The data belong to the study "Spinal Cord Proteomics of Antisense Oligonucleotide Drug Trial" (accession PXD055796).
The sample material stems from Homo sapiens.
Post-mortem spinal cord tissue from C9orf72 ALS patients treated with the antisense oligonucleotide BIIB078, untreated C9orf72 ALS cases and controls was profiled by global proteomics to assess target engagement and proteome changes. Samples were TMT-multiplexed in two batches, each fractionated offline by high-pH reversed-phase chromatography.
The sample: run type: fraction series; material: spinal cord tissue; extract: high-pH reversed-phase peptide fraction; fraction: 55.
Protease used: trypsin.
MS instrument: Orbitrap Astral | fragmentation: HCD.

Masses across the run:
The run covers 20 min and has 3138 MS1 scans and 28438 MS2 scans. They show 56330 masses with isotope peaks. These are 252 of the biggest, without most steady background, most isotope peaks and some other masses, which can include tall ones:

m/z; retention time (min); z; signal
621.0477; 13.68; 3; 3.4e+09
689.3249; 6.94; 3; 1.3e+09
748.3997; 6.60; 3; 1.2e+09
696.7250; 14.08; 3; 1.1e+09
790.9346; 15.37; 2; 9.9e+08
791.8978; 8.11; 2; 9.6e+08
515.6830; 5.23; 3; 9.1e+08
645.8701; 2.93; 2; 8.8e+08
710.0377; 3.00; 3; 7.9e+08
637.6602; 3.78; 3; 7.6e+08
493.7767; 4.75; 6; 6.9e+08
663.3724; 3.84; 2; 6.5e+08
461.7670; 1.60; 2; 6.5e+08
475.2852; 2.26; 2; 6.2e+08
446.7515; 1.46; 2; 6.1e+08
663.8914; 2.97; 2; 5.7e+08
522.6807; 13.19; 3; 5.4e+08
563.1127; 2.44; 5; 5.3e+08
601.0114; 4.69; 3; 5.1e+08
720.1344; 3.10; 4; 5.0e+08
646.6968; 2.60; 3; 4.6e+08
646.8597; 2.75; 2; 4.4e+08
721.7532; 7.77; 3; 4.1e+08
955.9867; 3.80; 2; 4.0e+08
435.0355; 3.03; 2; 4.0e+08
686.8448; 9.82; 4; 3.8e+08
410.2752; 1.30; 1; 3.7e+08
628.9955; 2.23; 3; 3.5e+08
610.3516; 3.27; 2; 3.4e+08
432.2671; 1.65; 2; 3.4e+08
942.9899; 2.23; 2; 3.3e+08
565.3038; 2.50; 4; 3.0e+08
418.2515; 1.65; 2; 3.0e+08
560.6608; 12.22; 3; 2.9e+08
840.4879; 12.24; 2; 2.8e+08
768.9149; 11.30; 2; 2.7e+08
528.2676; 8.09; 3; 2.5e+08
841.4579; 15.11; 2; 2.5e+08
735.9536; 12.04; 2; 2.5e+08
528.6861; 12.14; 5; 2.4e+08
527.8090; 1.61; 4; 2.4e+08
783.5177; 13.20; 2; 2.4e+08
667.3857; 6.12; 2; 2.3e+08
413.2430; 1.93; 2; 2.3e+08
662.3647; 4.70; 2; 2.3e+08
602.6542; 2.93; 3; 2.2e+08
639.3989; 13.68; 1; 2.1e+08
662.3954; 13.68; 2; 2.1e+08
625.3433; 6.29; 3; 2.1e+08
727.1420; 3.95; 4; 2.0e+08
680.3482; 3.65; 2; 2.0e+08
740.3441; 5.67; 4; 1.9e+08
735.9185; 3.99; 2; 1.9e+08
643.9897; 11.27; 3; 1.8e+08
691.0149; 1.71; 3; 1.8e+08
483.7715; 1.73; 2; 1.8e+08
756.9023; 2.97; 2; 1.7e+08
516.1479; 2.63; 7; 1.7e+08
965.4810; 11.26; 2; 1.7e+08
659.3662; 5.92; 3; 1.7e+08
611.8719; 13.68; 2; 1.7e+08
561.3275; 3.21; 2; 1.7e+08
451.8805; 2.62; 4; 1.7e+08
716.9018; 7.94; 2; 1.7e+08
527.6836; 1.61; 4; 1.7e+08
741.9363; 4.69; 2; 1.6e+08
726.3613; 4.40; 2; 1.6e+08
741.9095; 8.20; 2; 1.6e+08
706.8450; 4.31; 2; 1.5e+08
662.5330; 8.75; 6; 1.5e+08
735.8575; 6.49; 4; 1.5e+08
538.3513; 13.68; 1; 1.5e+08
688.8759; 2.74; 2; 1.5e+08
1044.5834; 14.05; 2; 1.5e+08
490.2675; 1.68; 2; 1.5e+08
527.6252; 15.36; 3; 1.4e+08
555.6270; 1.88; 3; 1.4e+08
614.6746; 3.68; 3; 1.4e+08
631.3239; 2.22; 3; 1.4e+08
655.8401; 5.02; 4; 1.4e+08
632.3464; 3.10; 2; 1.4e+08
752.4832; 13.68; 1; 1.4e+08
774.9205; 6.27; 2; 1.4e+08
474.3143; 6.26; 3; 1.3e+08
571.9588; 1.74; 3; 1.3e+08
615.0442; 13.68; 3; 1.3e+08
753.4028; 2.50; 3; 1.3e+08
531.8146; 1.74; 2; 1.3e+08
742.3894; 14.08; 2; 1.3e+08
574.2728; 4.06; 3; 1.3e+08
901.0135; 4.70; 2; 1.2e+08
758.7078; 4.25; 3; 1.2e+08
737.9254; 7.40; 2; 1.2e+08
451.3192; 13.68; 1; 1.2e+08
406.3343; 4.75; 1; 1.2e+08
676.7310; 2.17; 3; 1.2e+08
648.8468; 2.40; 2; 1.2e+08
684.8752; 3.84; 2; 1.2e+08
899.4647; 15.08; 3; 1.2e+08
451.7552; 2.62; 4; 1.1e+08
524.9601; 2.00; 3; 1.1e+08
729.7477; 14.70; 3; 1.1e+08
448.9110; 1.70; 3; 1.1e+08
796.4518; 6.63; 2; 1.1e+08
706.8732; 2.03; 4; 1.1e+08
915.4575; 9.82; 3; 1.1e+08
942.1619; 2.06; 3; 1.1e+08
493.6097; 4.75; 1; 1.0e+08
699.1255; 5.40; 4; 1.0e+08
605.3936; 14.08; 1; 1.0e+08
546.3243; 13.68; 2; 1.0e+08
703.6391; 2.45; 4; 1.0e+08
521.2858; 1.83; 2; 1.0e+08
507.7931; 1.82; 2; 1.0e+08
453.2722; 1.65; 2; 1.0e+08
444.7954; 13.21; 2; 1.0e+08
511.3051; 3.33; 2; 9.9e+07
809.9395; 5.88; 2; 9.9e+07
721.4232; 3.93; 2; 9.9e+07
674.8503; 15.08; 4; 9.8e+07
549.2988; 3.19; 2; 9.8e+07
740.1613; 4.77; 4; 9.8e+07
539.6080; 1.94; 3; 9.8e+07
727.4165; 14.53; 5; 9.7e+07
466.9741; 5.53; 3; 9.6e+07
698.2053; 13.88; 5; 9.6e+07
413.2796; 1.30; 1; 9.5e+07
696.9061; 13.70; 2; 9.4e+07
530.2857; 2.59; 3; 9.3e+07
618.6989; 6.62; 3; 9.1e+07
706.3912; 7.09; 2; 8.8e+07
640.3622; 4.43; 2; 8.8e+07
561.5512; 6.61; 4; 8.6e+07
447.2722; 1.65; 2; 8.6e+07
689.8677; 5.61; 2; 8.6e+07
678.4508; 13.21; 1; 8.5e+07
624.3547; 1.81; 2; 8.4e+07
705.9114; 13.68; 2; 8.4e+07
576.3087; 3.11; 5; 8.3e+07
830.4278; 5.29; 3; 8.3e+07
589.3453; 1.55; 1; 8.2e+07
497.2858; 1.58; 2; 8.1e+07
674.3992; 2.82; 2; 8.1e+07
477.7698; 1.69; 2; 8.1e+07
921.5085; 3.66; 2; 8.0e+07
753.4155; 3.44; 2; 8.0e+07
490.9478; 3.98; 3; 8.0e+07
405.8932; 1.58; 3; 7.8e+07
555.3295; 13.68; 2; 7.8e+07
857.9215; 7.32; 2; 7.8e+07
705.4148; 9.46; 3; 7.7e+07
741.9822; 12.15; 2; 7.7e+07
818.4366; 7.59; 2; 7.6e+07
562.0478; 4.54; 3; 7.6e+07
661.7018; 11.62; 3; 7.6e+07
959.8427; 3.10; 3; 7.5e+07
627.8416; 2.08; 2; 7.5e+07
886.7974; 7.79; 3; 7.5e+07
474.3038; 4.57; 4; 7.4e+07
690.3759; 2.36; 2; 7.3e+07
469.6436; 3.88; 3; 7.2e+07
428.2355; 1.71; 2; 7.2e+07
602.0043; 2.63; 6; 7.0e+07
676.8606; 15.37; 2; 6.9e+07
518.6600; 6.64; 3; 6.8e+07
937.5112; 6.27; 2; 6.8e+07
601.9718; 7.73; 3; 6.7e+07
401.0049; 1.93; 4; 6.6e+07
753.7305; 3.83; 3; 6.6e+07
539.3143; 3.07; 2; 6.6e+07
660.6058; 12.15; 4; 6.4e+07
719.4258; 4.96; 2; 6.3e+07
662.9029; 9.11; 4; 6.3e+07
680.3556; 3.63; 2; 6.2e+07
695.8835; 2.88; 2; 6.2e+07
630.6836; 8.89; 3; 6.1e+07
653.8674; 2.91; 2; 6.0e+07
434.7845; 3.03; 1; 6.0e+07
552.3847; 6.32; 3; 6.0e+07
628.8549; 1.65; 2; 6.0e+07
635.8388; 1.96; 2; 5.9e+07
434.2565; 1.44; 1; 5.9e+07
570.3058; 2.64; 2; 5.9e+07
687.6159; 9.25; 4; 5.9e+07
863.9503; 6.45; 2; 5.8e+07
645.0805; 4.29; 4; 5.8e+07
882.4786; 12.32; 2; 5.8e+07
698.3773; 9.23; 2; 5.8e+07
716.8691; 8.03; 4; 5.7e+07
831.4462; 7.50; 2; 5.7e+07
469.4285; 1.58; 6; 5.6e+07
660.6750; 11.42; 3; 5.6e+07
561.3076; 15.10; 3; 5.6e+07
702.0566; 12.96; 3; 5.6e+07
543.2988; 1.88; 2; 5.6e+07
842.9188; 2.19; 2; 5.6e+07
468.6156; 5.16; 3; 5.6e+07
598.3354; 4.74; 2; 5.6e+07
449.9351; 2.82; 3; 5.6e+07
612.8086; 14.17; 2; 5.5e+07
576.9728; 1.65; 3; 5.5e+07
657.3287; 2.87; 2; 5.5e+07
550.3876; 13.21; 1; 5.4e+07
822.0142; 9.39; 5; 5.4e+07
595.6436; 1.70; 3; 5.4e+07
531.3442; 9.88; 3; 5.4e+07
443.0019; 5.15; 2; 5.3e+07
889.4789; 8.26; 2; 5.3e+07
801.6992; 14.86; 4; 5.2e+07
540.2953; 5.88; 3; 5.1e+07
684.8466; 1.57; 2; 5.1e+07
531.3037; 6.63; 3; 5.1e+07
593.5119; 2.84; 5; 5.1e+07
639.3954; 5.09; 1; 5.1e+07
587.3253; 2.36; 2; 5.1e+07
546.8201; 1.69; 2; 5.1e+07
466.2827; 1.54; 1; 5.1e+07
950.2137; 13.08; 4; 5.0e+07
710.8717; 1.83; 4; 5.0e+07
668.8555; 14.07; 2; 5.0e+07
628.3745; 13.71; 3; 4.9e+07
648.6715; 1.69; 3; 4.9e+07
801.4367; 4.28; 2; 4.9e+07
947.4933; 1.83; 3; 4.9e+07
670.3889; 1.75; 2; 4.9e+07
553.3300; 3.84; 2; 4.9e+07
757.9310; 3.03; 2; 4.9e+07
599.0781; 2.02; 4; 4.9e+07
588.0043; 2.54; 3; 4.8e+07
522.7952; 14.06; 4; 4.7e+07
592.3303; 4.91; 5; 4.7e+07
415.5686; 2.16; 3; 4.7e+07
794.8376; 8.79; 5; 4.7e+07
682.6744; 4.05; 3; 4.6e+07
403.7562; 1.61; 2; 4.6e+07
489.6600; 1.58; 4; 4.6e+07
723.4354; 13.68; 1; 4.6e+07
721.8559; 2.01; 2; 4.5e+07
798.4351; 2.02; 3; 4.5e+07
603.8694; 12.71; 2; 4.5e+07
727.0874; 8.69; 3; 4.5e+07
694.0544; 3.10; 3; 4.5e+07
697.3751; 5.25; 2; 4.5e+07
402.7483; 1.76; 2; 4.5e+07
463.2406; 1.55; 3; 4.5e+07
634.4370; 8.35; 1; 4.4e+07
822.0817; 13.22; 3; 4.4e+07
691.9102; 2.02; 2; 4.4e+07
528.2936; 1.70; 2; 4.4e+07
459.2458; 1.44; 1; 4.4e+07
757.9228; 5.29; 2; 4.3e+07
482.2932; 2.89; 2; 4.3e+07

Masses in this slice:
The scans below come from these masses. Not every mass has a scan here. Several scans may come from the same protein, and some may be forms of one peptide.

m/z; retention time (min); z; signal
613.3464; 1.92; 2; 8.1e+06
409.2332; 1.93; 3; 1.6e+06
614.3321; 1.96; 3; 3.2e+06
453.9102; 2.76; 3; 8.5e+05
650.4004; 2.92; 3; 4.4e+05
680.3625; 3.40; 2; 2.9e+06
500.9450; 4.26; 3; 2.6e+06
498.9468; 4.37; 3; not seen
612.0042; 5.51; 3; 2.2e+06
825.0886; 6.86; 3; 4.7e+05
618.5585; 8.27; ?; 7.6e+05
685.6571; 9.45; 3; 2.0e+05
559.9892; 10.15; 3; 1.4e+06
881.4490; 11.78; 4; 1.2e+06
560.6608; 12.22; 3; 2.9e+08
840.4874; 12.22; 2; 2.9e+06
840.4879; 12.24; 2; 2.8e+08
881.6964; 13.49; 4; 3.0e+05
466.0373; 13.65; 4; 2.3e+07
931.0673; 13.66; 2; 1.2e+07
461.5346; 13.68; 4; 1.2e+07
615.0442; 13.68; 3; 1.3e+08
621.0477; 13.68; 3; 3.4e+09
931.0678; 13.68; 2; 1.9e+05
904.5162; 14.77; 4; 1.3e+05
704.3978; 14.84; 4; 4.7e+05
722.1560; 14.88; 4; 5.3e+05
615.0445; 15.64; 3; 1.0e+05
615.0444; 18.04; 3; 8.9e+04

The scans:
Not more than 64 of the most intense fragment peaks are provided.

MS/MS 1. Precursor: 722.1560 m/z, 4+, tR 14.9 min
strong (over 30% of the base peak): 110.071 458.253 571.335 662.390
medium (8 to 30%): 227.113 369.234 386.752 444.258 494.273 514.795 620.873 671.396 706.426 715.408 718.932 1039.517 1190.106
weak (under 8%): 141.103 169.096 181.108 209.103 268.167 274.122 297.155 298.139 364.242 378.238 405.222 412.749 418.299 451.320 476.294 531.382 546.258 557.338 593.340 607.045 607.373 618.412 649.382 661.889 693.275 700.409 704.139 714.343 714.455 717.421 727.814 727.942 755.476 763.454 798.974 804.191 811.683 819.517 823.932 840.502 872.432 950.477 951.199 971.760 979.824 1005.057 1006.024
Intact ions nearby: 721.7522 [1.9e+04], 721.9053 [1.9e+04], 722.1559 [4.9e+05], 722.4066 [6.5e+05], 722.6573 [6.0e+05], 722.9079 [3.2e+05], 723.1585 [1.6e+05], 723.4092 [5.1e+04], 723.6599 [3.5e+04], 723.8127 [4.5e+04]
Explained peaks:
H immonium: 110.071
internal PA-CO: 141.103
internal PA: 169.096
y2-H2O: 209.103
y2: 227.113
internal PAV: 268.167
internal C(+57.02)L: 274.122
internal PAE: 298.139
b4-H2O²⁺: 369.234
b4²⁺: 378.238
internal PAVH: 405.222
b1: 418.299
b5²⁺: 458.253
y5: 494.273
b6²⁺: 514.795
b2: 531.382
b7²⁺: 571.335
b3: 618.412
b8²⁺: 620.873
b9-H2O²⁺: 662.390
b9²⁺: 671.396
b17³⁺: 715.408
b10-H2O²⁺: 718.932
b10²⁺: 727.942
b4: 755.476
b11²⁺: 763.454
b12²⁺: 798.974
y10: 1039.517
Peptide: (+304.21)-LLSHC(+57.02)LLVTLAAHLPAEFTPAVHA 0.99
Protein: Hemoglobin subunit alpha (HBA1, P69905) (or a close relative)

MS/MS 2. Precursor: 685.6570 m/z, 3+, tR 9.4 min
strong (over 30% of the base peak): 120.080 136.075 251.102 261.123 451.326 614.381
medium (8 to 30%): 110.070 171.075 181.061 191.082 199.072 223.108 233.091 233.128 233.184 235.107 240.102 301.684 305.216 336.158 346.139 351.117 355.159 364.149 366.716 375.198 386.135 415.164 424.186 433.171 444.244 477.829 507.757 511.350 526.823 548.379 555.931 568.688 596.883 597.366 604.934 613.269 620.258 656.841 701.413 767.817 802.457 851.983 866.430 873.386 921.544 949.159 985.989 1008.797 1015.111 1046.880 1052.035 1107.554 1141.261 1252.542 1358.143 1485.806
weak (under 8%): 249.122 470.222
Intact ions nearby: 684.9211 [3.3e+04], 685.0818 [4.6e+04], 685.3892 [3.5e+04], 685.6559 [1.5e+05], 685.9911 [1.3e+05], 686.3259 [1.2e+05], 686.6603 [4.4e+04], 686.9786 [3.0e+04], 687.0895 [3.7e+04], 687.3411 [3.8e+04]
Explained peaks:
F immonium: 120.080
Y immonium: 136.075
b2-H2O: 199.072
a3: 336.158
b3-H2O: 346.139
b3: 364.149
internal PYY: 424.186
b4-H2O: 433.171
y2: 614.381
y8²⁺: 656.841
y3: 701.413
y4: 802.457
Peptide: (+42.01)-SSFSYEPYYSTSYK(+304.21) 0.90
Protein: Neurofilament light polypeptide (NEFL, P07196)

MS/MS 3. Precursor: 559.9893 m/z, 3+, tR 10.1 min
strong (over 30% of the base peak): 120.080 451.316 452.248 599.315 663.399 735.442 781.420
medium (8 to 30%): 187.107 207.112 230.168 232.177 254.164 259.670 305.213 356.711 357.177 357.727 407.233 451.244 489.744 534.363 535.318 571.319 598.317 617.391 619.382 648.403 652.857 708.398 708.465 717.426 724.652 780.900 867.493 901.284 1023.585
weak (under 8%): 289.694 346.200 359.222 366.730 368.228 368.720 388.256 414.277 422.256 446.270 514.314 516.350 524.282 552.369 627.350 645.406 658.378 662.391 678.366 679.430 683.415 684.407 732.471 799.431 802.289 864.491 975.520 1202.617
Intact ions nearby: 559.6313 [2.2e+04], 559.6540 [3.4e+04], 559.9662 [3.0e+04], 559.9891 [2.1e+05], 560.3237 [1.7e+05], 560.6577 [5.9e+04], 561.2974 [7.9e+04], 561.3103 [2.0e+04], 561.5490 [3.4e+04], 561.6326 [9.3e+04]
Explained peaks:
F immonium: 120.080
tag ion: 305.213
y4-H2O²⁺: 357.727
y4²⁺: 366.730
y1: 451.316
b1: 452.248
y2-H2O: 534.363
b2-CH4SO: 535.318
y2: 552.369
a2: 571.319
b2: 599.315
y3-H2O: 617.391
b3-CH4SO: 648.403
a3: 684.407
b4-H2O: 781.420
b4: 799.431
Peptide: (+304.21)-M(+15.99)FLSFPT(-18.01)TK(+304.21) 0.60 or (+304.21)-M(+15.99)FLSFPTT(-18.01)K(+304.21) 0.30
Protein: Hemoglobin subunit alpha (HBA1, P69905) (or a close relative)

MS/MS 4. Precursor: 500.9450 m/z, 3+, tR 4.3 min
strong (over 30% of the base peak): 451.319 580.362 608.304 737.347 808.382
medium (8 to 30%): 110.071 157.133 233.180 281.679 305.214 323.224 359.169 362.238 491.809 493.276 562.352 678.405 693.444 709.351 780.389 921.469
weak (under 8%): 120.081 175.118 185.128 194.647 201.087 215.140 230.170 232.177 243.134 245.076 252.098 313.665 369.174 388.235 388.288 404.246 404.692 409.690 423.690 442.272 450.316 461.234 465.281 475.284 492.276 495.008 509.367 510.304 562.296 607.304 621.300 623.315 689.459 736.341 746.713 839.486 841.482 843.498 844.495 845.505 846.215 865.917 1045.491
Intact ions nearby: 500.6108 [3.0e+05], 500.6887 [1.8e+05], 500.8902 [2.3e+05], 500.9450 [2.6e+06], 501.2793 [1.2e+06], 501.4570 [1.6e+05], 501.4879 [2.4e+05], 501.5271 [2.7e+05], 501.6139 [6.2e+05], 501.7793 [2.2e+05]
Explained peaks:
internal AL-CO: 157.133
internal AL: 185.128
internal EA: 201.087
internal LE-CO: 215.140
internal LE: 243.134
internal N(+0.98)E: 245.076
y2-H2O²⁺: 281.679
tag ion: 305.214
b1: 362.238
y1: 451.319
a2: 465.281
b2: 493.276
y2-H2O: 562.352
y2: 580.362
b3: 608.304
y3: 693.444
a4: 709.351
b4: 737.347
a5: 780.389
b5: 808.382
b6: 921.469
Peptide: (+304.21)-GMN(+0.98)EALEK(+304.21) 0.99
Protein: Neurofilament light polypeptide (NEFL, P07196)

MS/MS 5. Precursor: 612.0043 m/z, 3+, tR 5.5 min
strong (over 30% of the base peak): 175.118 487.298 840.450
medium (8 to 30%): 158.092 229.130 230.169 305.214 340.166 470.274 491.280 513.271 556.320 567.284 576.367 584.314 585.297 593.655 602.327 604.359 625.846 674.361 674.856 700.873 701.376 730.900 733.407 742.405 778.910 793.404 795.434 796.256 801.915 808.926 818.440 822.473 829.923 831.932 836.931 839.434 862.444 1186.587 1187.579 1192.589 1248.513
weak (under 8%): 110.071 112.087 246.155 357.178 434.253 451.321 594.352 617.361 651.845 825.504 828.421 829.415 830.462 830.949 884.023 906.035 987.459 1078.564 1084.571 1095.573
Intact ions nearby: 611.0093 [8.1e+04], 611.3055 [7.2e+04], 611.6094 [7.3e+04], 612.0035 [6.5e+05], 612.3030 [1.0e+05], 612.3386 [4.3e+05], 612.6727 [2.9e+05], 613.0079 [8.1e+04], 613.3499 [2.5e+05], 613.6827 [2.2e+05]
Explained peaks:
R-NH3 immonium: 112.087
y1-NH3: 158.092
y1: 175.118
y2-NH3: 229.130
y2: 246.155
tag ion: 305.214
internal N(+0.98)LQ: 357.178
b1: 434.253
y4-NH3: 470.274
y4: 487.298
b2: 491.280
a3: 576.367
y5-NH3: 585.297
y5: 602.327
b3: 604.359
b9²⁺: 674.361
y12²⁺: 700.873
y12²⁺ isotope: 701.376
b10²⁺: 730.900
b4: 733.407
b12²⁺: 830.462
b5: 862.444
y9-NH3: 1084.571
Peptide: (+304.21)-EGLEETLRN(+0.98)LQAR 0.99
Protein: Neurofilament light polypeptide (NEFL, P07196)

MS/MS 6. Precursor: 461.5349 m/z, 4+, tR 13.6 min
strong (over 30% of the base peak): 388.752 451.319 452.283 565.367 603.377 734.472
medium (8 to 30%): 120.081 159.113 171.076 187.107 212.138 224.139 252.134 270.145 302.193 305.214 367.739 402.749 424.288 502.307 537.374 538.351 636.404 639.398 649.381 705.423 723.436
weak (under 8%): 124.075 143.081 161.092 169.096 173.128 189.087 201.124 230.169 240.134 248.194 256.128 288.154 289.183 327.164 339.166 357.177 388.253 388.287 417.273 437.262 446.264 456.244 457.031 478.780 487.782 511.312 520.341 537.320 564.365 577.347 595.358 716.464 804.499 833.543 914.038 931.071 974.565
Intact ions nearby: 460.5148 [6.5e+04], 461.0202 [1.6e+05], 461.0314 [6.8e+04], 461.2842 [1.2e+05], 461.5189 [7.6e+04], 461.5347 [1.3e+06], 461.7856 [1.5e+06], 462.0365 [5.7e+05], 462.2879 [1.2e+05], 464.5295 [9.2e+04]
Explained peaks: no assignments
Peptide: unknown

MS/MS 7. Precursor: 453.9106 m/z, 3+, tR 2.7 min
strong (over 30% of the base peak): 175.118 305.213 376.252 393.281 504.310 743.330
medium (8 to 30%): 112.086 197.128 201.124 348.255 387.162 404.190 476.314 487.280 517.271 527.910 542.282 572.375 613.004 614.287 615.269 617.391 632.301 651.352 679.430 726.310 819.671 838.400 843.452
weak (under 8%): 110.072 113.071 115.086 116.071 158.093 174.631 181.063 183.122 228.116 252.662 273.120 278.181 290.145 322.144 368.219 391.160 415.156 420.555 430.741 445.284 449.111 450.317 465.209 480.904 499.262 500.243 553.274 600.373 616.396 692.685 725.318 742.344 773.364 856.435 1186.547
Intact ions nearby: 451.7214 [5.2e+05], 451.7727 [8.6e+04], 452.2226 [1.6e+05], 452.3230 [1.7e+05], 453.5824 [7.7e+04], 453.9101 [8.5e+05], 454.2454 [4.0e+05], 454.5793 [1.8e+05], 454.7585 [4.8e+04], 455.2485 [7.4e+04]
Explained peaks:
R-NH3 immonium: 112.086
y1-NH3: 158.093
y1: 175.118
y2-NH3: 273.120
y2: 290.145
tag ion: 305.213
a1: 348.255
b1: 376.252
y3-NH3: 387.162
y3: 404.190
a2: 476.314
b2-NH3: 487.280
y4-H2O: 499.262
y4-NH3: 500.243
b2: 504.310
y4: 517.271
b3-NH3: 600.373
y5-H2O: 614.287
y5-NH3: 615.269
b3: 617.391
y5: 632.301
y6-H2O: 725.318
y6-NH3: 726.310
y6: 743.330
y7-H2O: 838.400
b5: 843.452
Peptide: (+304.21)-AQLQ(-17.03)DLNDR 0.75
Protein: Neurofilament light polypeptide (NEFL, P07196), if the peptide is right

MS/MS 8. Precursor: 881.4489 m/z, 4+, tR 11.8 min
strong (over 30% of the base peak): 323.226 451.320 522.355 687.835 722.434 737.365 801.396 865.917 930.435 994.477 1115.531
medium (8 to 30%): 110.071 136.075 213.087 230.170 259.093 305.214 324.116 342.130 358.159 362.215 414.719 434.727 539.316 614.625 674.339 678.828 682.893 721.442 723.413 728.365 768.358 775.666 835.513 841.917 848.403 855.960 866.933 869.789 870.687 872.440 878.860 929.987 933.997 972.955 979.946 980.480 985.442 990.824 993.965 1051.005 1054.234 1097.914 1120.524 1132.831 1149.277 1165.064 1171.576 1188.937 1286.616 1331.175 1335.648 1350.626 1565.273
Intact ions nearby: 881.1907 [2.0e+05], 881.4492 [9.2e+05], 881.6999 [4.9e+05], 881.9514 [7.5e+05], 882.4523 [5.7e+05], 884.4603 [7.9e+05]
Explained peaks:
H immonium: 110.071
Y immonium: 136.075
internal EE: 259.093
tag ion: 305.214
internal EVE: 358.159
y1: 451.320
y2: 522.355
b2: 539.316
b9-H2O²⁺: 678.828
b9²⁺: 687.835
y4: 722.434
b10-H2O²⁺: 728.365
b10²⁺: 737.365
b11²⁺: 801.396
y5: 835.513
b12²⁺: 865.917
b13²⁺: 930.435
b14²⁺: 994.477
b15²⁺: 1051.005
b16²⁺: 1115.531
b17²⁺: 1165.064
b20-H2O²⁺: 1335.648
Peptide: (+304.21)-SFPSYYTSHVQEEQIEVEETIEAAK(+304.21) 0.99
Protein: Neurofilament light polypeptide (NEFL, P07196)

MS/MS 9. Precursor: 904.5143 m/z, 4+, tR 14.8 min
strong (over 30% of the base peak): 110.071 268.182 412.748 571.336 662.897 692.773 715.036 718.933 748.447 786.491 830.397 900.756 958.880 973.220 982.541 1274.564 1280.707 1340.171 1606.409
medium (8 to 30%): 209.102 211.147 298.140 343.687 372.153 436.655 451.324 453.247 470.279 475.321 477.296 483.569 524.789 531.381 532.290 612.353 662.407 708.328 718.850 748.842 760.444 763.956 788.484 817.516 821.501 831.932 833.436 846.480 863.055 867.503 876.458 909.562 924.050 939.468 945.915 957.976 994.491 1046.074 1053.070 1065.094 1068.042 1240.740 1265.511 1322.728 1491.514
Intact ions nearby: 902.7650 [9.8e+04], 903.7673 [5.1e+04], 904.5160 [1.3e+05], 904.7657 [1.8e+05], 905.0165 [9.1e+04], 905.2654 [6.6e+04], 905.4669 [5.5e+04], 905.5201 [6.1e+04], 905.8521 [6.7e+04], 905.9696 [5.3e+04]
Explained peaks:
H immonium: 110.071
internal PAE: 298.140
y1: 451.324
b2: 531.381
b7²⁺: 571.336
y9²⁺: 612.353
y3-NH3: 662.407
b10-H2O²⁺: 718.933
y4: 748.447
b13²⁺: 867.503
y14-NH3²⁺: 876.458
b14²⁺: 924.050
b8: 1240.740
b21²⁺: 1280.707
Peptide: (+304.21)-LLSHC(+57.02)LLVTLAAHLPAEFTPAVHAS(-18.01)LDK(+304.21) 0.20 or (+304.21)-LLSHC(+57.02)LLVTLAAHLPAEFTPAVHASLD(-18.01)K(+304.21) 0.15
Protein: Hemoglobin subunit alpha (HBA1, P69905) (or a close relative), if the peptide is right

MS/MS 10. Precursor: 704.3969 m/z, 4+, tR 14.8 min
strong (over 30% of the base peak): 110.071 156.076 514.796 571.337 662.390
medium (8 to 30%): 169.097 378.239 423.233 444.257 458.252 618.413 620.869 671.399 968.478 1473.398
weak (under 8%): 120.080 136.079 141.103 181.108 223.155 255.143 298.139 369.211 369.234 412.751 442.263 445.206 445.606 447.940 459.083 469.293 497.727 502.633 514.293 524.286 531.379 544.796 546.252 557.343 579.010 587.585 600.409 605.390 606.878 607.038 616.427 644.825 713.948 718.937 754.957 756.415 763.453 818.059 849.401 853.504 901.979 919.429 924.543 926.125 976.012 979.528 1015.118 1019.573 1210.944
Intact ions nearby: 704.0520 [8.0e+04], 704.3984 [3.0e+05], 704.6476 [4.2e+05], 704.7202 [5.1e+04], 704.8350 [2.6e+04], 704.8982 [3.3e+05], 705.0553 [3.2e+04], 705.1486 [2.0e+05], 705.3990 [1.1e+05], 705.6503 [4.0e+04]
Against scan 1, the neutral mass is about 71.04 Da lighter. The peaks in common include scan 1's b3, b4²⁺, b5²⁺, b6²⁺, b7²⁺, b8²⁺, b9²⁺ and b11²⁺. Shifted by that mass: that scan's y2 to 156.076 (y1 here), y5 to 423.233 (y4 here), y10 to 968.478 (y9 here).
Explained peaks:
H immonium: 110.071
F immonium: 120.080
internal PA-CO: 141.103
y1: 156.076
internal PA: 169.097
y2: 255.143
internal PAE: 298.139
internal TPAV: 369.211
b4-H2O²⁺: 369.234
b4²⁺: 378.239
y4: 423.233
internal PAEF: 445.206
b5²⁺: 458.252
b6²⁺: 514.796
y5: 524.286
b2: 531.379
internal PAEFT: 546.252
b7²⁺: 571.337
b3-H2O: 600.409
b3: 618.413
b8²⁺: 620.869
b9-H2O²⁺: 662.390
b9²⁺: 671.399
b10-H2O²⁺: 718.937
b11²⁺: 763.453
y9: 968.478
Peptide: (+304.21)-LLSHC(+57.02)LLVTLAAHLPAEFTPAVH 0.99
Protein: Hemoglobin subunit alpha (HBA1, P69905) (or a close relative)

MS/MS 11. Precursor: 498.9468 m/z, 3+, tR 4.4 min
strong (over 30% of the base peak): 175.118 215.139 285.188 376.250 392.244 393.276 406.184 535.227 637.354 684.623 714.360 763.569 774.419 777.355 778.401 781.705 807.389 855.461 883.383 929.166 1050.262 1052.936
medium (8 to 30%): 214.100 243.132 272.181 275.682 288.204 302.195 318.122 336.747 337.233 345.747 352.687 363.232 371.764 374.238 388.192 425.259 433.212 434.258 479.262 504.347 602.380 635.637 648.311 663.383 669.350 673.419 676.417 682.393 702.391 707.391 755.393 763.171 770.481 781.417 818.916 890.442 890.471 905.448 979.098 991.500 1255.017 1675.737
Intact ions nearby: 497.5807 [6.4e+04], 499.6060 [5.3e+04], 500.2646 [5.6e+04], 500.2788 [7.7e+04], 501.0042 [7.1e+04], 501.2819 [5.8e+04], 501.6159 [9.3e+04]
Explained peaks:
y1: 175.118
y2-NH3: 318.122
y3: 406.184
b2: 504.347
y4: 535.227
y5: 648.311
y6: 777.355
y7: 890.442
y8: 991.500
Peptide: AK(+304.21)TLEIEAC(+57.02)R 0.99
Protein: Neurofilament light polypeptide (NEFL, P07196)

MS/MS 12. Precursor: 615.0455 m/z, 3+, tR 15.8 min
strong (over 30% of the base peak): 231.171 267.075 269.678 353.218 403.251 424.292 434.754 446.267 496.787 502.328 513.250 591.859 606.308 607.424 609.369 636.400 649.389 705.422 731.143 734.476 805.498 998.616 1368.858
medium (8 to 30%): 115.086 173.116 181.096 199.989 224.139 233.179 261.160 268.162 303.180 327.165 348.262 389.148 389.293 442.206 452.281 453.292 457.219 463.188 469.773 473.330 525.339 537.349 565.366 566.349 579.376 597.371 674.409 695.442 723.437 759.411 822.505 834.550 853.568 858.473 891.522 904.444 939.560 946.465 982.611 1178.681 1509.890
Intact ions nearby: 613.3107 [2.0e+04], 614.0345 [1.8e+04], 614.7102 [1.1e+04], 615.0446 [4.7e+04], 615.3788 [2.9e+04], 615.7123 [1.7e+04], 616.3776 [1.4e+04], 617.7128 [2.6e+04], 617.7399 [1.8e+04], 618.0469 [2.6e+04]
Explained peaks: no assignments
Peptide: none found

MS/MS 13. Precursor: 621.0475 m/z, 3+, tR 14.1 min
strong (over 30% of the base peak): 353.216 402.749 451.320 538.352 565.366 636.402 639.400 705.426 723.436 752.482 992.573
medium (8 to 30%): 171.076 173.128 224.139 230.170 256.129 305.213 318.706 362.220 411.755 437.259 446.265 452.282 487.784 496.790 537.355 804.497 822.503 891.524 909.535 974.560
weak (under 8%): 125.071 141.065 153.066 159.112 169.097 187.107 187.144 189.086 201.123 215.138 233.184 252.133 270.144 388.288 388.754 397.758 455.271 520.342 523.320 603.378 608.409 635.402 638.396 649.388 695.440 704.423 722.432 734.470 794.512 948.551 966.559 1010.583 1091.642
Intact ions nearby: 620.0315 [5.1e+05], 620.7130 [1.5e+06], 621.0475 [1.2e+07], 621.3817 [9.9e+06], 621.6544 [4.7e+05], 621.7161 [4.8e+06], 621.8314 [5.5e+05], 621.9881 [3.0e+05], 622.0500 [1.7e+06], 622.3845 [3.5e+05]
Explained peaks:
internal SV-CO: 159.112
internal SV-H2O: 169.097
internal ST-H2O: 171.076
internal TV-CO: 173.128
internal SV: 187.107
internal LT-CO: 187.144
internal ST: 189.086
internal TV: 201.123
internal LT: 215.138
tag ion: 305.213
y1: 451.320
b1: 452.282
y2-H2O: 520.342
y2: 538.352
b2: 565.366
a3: 608.409
b3: 636.402
y3: 639.400
a4: 695.440
y11²⁺: 705.426
b4: 723.436
y4-H2O: 734.470
y4: 752.482
a5: 794.512
b5-H2O: 804.497
b5: 822.503
b6-H2O: 891.524
b6: 909.535
b7-H2O: 992.573
b7: 1010.583
b8-H2O: 1091.642
Peptide: (+304.21)-FLASVSTVLTSK(+304.21) 0.99
Protein: Hemoglobin subunit alpha (HBA1, P69905) (or a close relative)

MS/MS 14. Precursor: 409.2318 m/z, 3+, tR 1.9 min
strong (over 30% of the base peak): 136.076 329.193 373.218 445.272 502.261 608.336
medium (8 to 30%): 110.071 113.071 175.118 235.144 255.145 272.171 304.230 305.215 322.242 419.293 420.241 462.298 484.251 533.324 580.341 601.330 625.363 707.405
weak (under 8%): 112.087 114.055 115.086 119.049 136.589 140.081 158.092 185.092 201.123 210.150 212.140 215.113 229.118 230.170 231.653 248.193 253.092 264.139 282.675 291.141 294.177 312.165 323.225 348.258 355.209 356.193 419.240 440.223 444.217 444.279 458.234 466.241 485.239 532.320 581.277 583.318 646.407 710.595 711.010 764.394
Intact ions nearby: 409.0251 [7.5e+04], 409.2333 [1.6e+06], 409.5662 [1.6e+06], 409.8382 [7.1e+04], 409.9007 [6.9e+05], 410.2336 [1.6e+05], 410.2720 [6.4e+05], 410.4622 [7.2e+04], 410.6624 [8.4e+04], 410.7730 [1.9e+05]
Explained peaks:
R-NH3 immonium: 112.087
Y immonium: 136.076
y2²⁺: 136.589
y1-NH3: 158.092
y1: 175.118
internal VE-CO: 201.123
internal VE: 229.118
b1²⁺: 231.653
y2-NH3: 255.145
y2: 272.171
tag ion: 305.215
y3-H2O: 355.209
y3-NH3: 356.193
y3: 373.218
b1: 462.298
y4-H2O: 484.251
y4-NH3: 485.239
y4: 502.261
y5-H2O: 583.318
y5: 601.330
b2-NH3: 608.336
b2: 625.363
b3-NH3: 707.405
y6: 764.394
Peptide: (+304.21)-R(+0.98)YVETPR 0.90
Protein: Neurofilament light polypeptide (NEFL, P07196)

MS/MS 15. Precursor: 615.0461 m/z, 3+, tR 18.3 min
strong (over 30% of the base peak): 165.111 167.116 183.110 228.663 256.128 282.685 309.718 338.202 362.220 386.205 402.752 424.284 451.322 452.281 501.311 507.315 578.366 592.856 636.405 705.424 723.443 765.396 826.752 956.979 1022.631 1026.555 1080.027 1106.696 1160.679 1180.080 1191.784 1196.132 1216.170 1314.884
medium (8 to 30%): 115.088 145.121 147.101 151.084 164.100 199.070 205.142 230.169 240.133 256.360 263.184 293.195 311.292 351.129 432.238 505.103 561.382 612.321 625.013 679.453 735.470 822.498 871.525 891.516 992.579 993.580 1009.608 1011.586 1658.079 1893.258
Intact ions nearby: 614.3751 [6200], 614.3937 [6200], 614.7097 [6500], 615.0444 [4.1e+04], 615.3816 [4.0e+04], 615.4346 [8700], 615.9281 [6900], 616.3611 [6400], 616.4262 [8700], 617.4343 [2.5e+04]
Explained peaks:
a1: 424.284
y1: 451.322
b1: 452.281
b3: 636.405
b4-H2O: 705.424
b4: 723.443
y4-NH3: 735.470
b5: 822.498
b6: 891.516
b7: 992.579
b7 isotope: 993.580
Peptide: (+304.21)-FLASVS(-18.01)TVLTSK(+304.21) 0.40 or (+304.21)-FLASVST(-18.01)VLTSK(+304.21) 0.25 or (+304.21)-FLASVSTVLT(-18.01)SK(+304.21) 0.15 or (+304.21)-FLASVSTVLTS(-18.01)K(+304.21) 0.10
Protein: Hemoglobin subunit alpha (HBA1, P69905) (or a close relative)

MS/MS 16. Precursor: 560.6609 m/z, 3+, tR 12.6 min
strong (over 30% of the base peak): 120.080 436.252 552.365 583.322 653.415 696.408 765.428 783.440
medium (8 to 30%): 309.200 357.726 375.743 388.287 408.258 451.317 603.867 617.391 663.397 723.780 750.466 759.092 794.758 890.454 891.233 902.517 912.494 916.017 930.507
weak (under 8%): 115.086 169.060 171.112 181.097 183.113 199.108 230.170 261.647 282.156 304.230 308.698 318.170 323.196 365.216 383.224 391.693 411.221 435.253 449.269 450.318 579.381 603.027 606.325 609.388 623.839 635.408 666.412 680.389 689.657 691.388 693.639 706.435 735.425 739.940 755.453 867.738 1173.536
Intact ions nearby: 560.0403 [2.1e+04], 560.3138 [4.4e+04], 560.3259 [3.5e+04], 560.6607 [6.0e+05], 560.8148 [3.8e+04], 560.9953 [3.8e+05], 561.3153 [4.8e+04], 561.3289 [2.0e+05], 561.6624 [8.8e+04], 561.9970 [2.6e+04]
Explained peaks:
F immonium: 120.080
internal PT-CO: 171.112
internal PT-H2O: 181.097
internal PT: 199.108
y4²⁺: 375.743
a1: 408.258
b1: 436.252
y5²⁺: 449.269
y1: 451.317
y2: 552.365
b2: 583.322
y3-H2O: 635.408
y3: 653.415
b3: 696.408
y4: 750.466
b4-H2O: 765.428
b4: 783.440
a5: 902.517
b5-H2O: 912.494
b5: 930.507
Peptide: (+304.21)-MFLSFPTTK(+304.21) 0.99
Protein: Hemoglobin subunit alpha (HBA1, P69905) (or a close relative)

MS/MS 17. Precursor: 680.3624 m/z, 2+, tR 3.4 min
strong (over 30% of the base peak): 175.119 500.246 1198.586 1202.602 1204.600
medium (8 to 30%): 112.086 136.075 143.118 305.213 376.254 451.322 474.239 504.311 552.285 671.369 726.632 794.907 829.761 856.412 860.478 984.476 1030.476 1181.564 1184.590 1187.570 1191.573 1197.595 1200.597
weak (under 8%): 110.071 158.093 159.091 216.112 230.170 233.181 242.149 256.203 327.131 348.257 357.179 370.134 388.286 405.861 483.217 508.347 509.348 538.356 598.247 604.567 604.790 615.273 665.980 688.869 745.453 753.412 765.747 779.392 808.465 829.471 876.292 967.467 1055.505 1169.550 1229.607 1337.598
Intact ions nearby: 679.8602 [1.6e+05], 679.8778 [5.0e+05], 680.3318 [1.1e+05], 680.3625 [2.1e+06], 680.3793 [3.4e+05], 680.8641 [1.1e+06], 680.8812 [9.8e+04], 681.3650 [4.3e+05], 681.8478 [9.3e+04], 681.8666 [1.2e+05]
Explained peaks:
R-NH3 immonium: 112.086
y1-NH3: 158.093
y1: 175.119
tag ion: 305.213
a1: 348.257
internal LQD: 357.179
y3-NH3: 370.134
b1: 376.254
y4-NH3: 483.217
y4: 500.246
b2: 504.311
y5-NH3: 598.247
y5: 615.273
b4: 745.453
y7: 856.412
b5: 860.478
y8: 984.476
Peptide: (+304.21)-AQLQDLN(-17.03)DR 0.65
Protein: Neurofilament light polypeptide (NEFL, P07196), if the peptide is right

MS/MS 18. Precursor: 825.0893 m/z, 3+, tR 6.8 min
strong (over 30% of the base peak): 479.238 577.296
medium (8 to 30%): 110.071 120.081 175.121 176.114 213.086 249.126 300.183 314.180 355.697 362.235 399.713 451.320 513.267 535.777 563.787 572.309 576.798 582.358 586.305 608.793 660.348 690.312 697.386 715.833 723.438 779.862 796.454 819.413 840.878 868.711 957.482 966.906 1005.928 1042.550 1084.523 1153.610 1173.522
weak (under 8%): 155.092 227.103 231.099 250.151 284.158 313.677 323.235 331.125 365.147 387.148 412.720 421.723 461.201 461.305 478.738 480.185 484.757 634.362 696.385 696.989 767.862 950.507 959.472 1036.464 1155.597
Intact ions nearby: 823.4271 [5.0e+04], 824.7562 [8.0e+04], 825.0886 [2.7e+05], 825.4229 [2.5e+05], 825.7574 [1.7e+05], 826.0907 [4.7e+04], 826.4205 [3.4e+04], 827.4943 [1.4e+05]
Explained peaks:
H immonium: 110.071
F immonium: 120.081
internal TE-H2O: 213.086
internal TE: 231.099
b2²⁺: 250.151
b4²⁺: 314.180
internal TND: 331.125
b5-H2O²⁺: 355.697
b1: 362.235
b6-H2O²⁺: 412.720
b6²⁺: 421.723
y1: 451.320
b7²⁺: 479.238
b8²⁺: 535.777
b9-H2O²⁺: 577.296
y2: 582.358
b9²⁺: 586.305
y3: 697.386
y4: 796.454
prec-NH3³⁺: 819.413
b7: 957.482
y14²⁺: 959.472
y7: 1155.597
Peptide: (+304.21)-GHGATNDLTFTEEVDMK(+304.21) 0.99
Protein: Inter-alpha-trypsin inhibitor heavy chain H3 (ITIH3, Q06033)

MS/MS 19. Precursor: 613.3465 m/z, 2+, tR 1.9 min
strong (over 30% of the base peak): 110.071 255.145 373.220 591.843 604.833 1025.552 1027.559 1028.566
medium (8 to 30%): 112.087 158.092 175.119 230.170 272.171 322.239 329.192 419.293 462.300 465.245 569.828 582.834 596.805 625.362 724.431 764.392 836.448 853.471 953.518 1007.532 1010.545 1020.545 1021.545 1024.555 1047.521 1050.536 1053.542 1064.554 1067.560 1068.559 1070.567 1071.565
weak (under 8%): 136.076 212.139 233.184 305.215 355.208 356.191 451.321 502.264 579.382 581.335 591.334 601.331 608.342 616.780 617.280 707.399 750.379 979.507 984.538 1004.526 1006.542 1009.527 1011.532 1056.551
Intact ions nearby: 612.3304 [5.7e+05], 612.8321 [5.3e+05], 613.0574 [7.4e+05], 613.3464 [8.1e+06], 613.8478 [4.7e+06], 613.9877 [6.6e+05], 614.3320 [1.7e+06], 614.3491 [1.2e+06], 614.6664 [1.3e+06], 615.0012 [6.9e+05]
The same neutral mass as scan 14, at another charge and at about the same time. The peaks in common include scan 14's b1, b2, y1, y2, y3, y4, y5 and y6.
Explained peaks:
R-NH3 immonium: 112.087
Y immonium: 136.076
y1-NH3: 158.092
y1: 175.119
y2-NH3: 255.145
y2: 272.171
tag ion: 305.215
y3-H2O: 355.208
y3-NH3: 356.191
y3: 373.220
b1: 462.300
y4: 502.264
y5: 601.331
prec-NH3²⁺: 604.833
b2-NH3: 608.342
b2: 625.362
b3-NH3: 707.399
b3: 724.431
y6: 764.392
b4-NH3: 836.448
b4: 853.471
Peptide: (+304.21)-R(+0.98)YVETPR 0.90
Protein: Neurofilament light polypeptide (NEFL, P07196)

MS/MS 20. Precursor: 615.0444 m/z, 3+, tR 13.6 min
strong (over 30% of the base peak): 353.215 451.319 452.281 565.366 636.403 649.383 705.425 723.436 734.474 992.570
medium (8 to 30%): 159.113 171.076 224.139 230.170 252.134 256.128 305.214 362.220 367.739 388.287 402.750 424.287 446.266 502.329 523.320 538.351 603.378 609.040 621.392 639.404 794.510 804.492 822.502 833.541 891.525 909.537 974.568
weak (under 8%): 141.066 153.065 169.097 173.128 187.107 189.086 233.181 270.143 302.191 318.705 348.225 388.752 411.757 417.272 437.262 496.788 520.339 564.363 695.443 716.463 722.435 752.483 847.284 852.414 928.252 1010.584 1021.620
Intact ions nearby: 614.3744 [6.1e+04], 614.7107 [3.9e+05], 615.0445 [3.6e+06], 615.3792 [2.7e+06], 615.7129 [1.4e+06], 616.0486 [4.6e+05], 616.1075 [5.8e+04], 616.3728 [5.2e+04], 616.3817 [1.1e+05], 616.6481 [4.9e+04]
Explained peaks: no assignments
Peptide: no peptide assigned

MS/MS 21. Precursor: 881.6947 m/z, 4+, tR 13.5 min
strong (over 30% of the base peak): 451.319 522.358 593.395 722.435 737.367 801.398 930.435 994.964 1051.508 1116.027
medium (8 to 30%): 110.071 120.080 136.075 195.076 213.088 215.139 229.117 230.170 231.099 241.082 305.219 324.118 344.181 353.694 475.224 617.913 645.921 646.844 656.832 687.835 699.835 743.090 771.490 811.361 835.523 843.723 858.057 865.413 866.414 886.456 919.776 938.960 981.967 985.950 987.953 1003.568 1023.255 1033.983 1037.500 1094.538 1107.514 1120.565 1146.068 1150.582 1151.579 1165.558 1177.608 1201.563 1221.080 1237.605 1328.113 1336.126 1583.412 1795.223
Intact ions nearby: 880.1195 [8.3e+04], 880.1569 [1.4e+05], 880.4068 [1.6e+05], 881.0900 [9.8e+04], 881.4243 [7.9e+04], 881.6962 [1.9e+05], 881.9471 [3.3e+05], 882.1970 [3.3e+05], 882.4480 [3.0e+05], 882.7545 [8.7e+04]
Compared with scan 8, this peptide measures about 0.98 Da heavier. Shared peaks include scan 8's b9²⁺, b10²⁺, b11²⁺, b13²⁺, y1, y2, y4 and y5. Moved by the same mass, divided by the ion's charge: that scan's b14²⁺ to 994.964, b15²⁺ to 1051.508, b16²⁺ to 1116.027, b17²⁺ to 1165.558.
Explained peaks:
H immonium: 110.071
F immonium: 120.080
Y immonium: 136.075
internal ET-H2O: 213.088
internal TI: 215.139
internal EV: 229.117
internal ET: 231.099
internal ETI: 344.181
y1: 451.319
y2: 522.358
y3: 593.395
b9²⁺: 687.835
y4: 722.435
b10²⁺: 737.367
b11²⁺: 801.398
y5: 835.523
b5: 886.456
b13²⁺: 930.435
b14-H2O²⁺: 985.950
b14²⁺: 994.964
b15²⁺: 1051.508
b16-NH3²⁺: 1107.514
b16²⁺: 1116.027
b7: 1150.582
b7 isotope: 1151.579
b17²⁺: 1165.558
b18-H2O²⁺: 1221.080
b8: 1237.605
b20-H2O²⁺: 1336.126
Peptide: (+304.21)-SFPSYYTSHVQEEQ(+0.98)IEVEETIEAAK(+304.21) 0.75 or (+304.21)-SFPSYYTSHVQ(+0.98)EEQIEVEETIEAAK(+304.21) 0.15
Protein: Neurofilament light polypeptide (NEFL, P07196)

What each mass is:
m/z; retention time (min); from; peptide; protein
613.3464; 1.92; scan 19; (+304.21)-R(+0.98)YVETPR; NEFL
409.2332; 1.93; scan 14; (+304.21)-R(+0.98)YVETPR; NEFL
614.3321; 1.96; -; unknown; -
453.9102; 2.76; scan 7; (+304.21)-AQLQ(-17.03)DLNDR (uncertain); NEFL, if the peptide is right
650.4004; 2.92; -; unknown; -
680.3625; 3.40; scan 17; (+304.21)-AQLQDLN(-17.03)DR (uncertain); NEFL, if the peptide is right
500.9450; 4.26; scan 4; (+304.21)-GMN(+0.98)EALEK(+304.21); NEFL
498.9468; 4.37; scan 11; AK(+304.21)TLEIEAC(+57.02)R; NEFL
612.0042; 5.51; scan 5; (+304.21)-EGLEETLRN(+0.98)LQAR; NEFL
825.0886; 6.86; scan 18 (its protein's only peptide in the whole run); (+304.21)-GHGATNDLTFTEEVDMK(+304.21); ITIH3 (rests on one peptide)
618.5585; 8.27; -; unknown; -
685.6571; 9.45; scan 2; (+42.01)-SSFSYEPYYSTSYK(+304.21); NEFL
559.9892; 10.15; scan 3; (+304.21)-M(+15.99)FLSFPT(-18.01)TK(+304.21) (site uncertain); HBA1 (or a close relative)
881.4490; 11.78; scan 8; (+304.21)-SFPSYYTSHVQEEQIEVEETIEAAK(+304.21); NEFL
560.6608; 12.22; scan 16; (+304.21)-MFLSFPTTK(+304.21); HBA1 (or a close relative)
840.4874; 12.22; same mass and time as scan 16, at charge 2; (+304.21)-MFLSFPTTK(+304.21); HBA1 (or a close relative)
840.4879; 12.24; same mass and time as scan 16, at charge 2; (+304.21)-MFLSFPTTK(+304.21); HBA1 (or a close relative)
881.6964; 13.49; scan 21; (+304.21)-SFPSYYTSHVQEEQ(+0.98)IEVEETIEAAK(+304.21) (site uncertain); NEFL
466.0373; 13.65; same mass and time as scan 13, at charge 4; (+304.21)-FLASVSTVLTSK(+304.21); HBA1 (or a close relative)
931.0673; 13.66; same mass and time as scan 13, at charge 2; (+304.21)-FLASVSTVLTSK(+304.21); HBA1 (or a close relative)
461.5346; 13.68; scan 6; unknown; -
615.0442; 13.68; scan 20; unknown; -
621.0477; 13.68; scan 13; (+304.21)-FLASVSTVLTSK(+304.21); HBA1 (or a close relative)
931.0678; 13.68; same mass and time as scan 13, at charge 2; (+304.21)-FLASVSTVLTSK(+304.21); HBA1 (or a close relative)
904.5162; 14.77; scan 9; (+304.21)-LLSHC(+57.02)LLVTLAAHLPAEFTPAVHAS(-18.01)LDK(+304.21) (only a guess); HBA1 (or a close relative), if the peptide is right
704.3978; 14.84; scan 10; (+304.21)-LLSHC(+57.02)LLVTLAAHLPAEFTPAVH; HBA1 (or a close relative)
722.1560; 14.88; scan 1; (+304.21)-LLSHC(+57.02)LLVTLAAHLPAEFTPAVHA; HBA1 (or a close relative)
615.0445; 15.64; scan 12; unknown; -
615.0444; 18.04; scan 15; (+304.21)-FLASVS(-18.01)TVLTSK(+304.21) (site uncertain); HBA1 (or a close relative)

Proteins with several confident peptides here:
- Scans 1, 3, 10, 13, 15 and 16: 4 peptides of Hemoglobin subunit alpha (HBA1, P69905). These scans cover residues 33-41, 101-124 and 129-140 of its 142 residues. Scan 9 may belong here too.
- Scans 2, 4, 5, 8, 11, 14, 19 and 21: 6 peptides of Neurofilament light polypeptide (NEFL, P07196). These scans cover residues 2-15, 17-23, 165-177, 314-331 and 438-462 of its 543 residues. Scans 7 and 17 may belong here too.